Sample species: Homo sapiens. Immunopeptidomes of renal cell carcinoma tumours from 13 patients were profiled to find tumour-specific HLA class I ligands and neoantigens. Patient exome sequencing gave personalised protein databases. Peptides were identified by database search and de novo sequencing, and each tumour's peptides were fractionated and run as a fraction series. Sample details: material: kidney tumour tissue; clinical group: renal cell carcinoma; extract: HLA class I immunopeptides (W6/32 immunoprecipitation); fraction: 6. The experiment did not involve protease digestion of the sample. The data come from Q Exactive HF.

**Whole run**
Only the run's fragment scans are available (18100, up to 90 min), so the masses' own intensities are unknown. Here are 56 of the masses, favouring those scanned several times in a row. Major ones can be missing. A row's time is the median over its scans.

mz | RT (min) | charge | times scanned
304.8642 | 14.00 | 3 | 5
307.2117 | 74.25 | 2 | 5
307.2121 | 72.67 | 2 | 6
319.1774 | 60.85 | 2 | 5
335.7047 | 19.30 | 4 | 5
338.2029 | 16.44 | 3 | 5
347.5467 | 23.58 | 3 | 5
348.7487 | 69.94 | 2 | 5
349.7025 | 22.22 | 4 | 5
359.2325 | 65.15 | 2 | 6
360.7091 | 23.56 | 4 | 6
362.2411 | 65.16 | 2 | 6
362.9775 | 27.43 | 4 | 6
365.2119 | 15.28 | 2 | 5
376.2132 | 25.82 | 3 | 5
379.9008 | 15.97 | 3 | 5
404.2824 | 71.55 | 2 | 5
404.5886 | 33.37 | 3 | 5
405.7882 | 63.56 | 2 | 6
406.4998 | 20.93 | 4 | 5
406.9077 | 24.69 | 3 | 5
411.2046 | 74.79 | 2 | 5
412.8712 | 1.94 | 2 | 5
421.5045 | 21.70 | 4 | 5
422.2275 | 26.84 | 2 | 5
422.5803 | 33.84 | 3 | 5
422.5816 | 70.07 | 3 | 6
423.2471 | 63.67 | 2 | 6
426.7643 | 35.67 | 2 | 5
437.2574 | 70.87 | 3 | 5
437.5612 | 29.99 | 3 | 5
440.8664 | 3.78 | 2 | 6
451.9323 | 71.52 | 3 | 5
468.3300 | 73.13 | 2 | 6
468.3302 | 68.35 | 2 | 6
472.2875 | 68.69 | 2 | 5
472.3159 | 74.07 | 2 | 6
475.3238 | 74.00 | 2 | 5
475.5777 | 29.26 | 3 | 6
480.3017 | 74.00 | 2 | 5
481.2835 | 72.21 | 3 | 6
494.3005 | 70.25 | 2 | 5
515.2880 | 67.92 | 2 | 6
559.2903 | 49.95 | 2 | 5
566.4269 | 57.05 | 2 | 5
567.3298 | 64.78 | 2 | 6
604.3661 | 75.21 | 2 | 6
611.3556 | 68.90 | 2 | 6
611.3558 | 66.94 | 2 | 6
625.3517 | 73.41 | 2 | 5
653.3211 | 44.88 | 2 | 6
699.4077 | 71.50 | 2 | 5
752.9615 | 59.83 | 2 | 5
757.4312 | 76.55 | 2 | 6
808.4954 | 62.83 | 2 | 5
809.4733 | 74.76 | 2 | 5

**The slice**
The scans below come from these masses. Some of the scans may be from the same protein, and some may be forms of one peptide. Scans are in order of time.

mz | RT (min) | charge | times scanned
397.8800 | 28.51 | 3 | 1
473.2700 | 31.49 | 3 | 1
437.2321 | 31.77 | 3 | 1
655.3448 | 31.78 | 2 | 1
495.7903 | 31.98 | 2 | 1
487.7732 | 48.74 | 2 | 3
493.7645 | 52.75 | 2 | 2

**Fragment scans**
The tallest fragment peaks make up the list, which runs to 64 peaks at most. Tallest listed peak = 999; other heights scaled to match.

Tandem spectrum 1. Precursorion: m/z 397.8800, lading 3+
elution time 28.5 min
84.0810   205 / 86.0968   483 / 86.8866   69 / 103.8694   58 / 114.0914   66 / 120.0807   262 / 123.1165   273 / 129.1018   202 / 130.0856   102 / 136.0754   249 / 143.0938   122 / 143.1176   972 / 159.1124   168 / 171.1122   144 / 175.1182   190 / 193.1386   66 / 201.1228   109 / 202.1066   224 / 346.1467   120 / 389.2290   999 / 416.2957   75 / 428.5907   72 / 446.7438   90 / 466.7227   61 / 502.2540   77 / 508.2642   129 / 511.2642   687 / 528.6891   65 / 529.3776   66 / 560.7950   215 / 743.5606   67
Leading candidate: AVEDLRWFR, 0.99
From: Protein kinase C and casein kinase substrate in neurons protein 2 (PACSIN2, Q9UNF0)
What each peak is: 389.2290: y5^2, 143.1176: a2, 511.2642: y7^2, 86.0968: Imm-L/I, 120.0807: Imm-F, 560.7950: y8^2, 175.1182: y1, 171.1122: b2, 508.2642: y3, 446.7438: y6^2, 502.2540: y7-18^2

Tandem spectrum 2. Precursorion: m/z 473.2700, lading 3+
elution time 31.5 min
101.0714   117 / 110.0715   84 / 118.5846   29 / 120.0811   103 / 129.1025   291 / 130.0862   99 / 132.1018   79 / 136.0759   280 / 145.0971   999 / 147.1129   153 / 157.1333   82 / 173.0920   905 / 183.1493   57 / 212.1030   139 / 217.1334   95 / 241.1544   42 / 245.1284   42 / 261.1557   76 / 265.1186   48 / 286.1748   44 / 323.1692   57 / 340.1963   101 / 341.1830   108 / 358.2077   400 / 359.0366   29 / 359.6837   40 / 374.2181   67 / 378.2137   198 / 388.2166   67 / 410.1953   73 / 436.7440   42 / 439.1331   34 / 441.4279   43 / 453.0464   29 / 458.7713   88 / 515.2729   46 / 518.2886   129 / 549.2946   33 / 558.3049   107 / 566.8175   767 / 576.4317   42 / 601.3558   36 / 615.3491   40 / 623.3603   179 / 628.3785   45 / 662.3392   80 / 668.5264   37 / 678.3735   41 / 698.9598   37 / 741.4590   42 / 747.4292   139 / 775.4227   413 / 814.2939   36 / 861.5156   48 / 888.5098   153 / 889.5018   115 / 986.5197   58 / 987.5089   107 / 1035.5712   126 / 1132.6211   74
Leading candidate: TALPFNRFLPNK, 0.99
From: LIM domain only protein 7 (LMO7, Q8WWI1)
What each peak is: 145.0971: a2, 173.0920: b2, 566.8175: y9^2, 775.4227: int(PFNRFL), 358.2077: y3, 129.1025: y1-18, 378.2137: y9^3, 623.3603: y10^2, 147.1129: y1, 888.5098: y7, 212.1030: int(PN), 518.2886: y8^2, 1035.5712: y8, 341.1830: y3-17, 558.3049: y9-17^2, 120.0811: Imm-F, 340.1963: y3-18, 130.0862: y1-17, 217.1334: int(PF-28), 662.3392: int(PFNRF), 261.1557: y2, 1132.6211: y9, 515.2729: int(PFNR), 286.1748: b3, 245.1284: int(PF)

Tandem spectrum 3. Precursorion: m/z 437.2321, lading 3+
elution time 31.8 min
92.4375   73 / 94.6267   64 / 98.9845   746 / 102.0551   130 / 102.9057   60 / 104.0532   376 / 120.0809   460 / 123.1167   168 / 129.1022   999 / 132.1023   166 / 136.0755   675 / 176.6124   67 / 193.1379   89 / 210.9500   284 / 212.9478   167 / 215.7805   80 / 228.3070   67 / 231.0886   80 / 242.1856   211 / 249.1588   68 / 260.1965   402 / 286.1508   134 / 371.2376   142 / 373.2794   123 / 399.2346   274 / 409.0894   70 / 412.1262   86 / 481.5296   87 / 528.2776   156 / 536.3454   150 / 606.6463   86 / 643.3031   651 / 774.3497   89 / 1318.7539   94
Leading candidate: RELEDMYLKL, 0.99
From: Switch-associated protein 70 (SWAP70, Q9UH65)
What each peak is: 136.0755: Imm-Y, 643.3031: b5, 260.1965: y2, 104.0532: Imm-M, 399.2346: b3, 242.1856: y2-18, 132.1023: y1, 528.2776: b4, 536.3454: y4, 371.2376: a3, 286.1508: b2, 102.0551: Imm-E, 373.2794: y3, 774.3497: b6

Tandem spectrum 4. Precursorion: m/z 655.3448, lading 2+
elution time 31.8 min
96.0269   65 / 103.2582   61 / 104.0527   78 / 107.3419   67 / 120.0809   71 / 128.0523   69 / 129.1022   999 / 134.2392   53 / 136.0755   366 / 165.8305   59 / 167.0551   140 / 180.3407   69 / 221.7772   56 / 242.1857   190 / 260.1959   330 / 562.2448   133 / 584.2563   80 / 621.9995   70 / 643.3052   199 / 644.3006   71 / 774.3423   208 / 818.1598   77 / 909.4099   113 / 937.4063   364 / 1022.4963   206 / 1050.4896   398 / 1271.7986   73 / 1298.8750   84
The same neutral mass as scan 3, in a different charge state and at about the same time. Recurring here: that scan's b5, b6 and y2.
Leading candidate: RELEDMYLKL, 0.90
From: Switch-associated protein 70 (SWAP70, Q9UH65)
What each peak is: 1050.4896: b8, 136.0755: Imm-Y, 937.4063: b7, 260.1959: y2, 774.3423: b6, 1022.4963: a8, 643.3052: b5, 242.1857: y2-18, 909.4099: a7, 104.0527: Imm-M

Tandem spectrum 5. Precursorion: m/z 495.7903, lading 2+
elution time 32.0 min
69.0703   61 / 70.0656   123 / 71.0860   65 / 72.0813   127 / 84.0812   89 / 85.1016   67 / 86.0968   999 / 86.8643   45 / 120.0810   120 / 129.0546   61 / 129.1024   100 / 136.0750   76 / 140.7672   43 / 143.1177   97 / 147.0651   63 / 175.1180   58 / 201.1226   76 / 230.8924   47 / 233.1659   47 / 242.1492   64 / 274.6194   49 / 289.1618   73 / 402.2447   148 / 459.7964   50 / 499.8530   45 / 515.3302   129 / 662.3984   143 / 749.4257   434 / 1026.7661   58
Leading candidate: unassigned

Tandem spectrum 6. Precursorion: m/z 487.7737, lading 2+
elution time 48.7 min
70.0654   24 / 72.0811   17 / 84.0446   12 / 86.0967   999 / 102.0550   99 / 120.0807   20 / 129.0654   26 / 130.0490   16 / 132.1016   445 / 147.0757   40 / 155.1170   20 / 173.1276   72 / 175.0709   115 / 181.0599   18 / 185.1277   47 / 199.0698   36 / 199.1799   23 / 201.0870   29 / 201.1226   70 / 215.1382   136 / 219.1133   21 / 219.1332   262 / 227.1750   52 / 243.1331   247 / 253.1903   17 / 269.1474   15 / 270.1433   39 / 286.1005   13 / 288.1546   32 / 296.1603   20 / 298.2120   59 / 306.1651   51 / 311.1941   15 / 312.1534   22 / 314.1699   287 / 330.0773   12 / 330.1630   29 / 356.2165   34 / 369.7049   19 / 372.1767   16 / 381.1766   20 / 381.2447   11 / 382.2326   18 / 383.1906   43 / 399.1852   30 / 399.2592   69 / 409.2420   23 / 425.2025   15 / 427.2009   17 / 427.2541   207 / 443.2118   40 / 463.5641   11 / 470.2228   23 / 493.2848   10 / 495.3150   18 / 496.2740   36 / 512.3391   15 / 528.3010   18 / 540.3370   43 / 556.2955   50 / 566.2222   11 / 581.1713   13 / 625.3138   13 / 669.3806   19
Leading candidate: IEALLESSL, 0.99
From: G1/S-specific cyclin-D1 (CCND1, P24385)
What each peak is: 86.0967: Imm-L/I, 132.1016: y1, 314.1699: b3, 219.1332: y2, 243.1331: b2, 427.2541: b4, 215.1382: a2, 175.0709: int(SS), 102.0550: Imm-E, 201.1226: y2-18, 399.2592: a4, 298.2120: int(ALL), 227.1750: int(LL), 306.1651: y3, 185.1277: int(AL), 540.3370: b5, 147.0757: int(SS-28), 356.2165: int(LLE), 288.1546: y3-18, 201.0870: int(EA), 330.1630: int(LES), 199.1799: int(LL-28), 409.2420: b4-18, 312.1534: int(LES-18), 296.1603: b3-18, 669.3806: b6, 512.3391: a5, 84.0446: Imm-E-18

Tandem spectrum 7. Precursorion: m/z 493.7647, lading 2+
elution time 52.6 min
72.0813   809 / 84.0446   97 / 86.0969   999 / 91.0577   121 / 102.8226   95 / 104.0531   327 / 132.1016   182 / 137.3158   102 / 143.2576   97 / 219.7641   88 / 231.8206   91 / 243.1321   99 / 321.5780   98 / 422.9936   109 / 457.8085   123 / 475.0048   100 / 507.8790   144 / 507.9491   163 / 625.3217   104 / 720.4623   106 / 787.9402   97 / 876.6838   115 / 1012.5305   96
Leading candidate: IEADPVMVL, 0.90
From: Protein SCAI (SCAI, Q8N9R8)
What each peak is: 86.0969: Imm-L/I, 72.0813: Imm-V, 104.0531: Imm-M, 132.1016: y1, 625.3217: b6, 243.1321: b2, 84.0446: Imm-E-18

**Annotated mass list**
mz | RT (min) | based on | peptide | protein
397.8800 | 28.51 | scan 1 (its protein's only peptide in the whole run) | AVEDLRWFR | PACSIN2 (rests on one peptide)
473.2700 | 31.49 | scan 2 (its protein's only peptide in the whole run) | TALPFNRFLPNK | LMO7 (rests on one peptide)
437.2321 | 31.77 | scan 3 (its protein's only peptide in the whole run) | RELEDMYLKL | SWAP70 (rests on one peptide)
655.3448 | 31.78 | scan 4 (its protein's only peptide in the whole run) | RELEDMYLKL | SWAP70 (rests on one peptide)
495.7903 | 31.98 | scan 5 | not assigned | -
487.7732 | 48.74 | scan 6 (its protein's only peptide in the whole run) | IEALLESSL | CCND1 (rests on one peptide)
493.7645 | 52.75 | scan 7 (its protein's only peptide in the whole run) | IEADPVMVL | SCAI (rests on one peptide)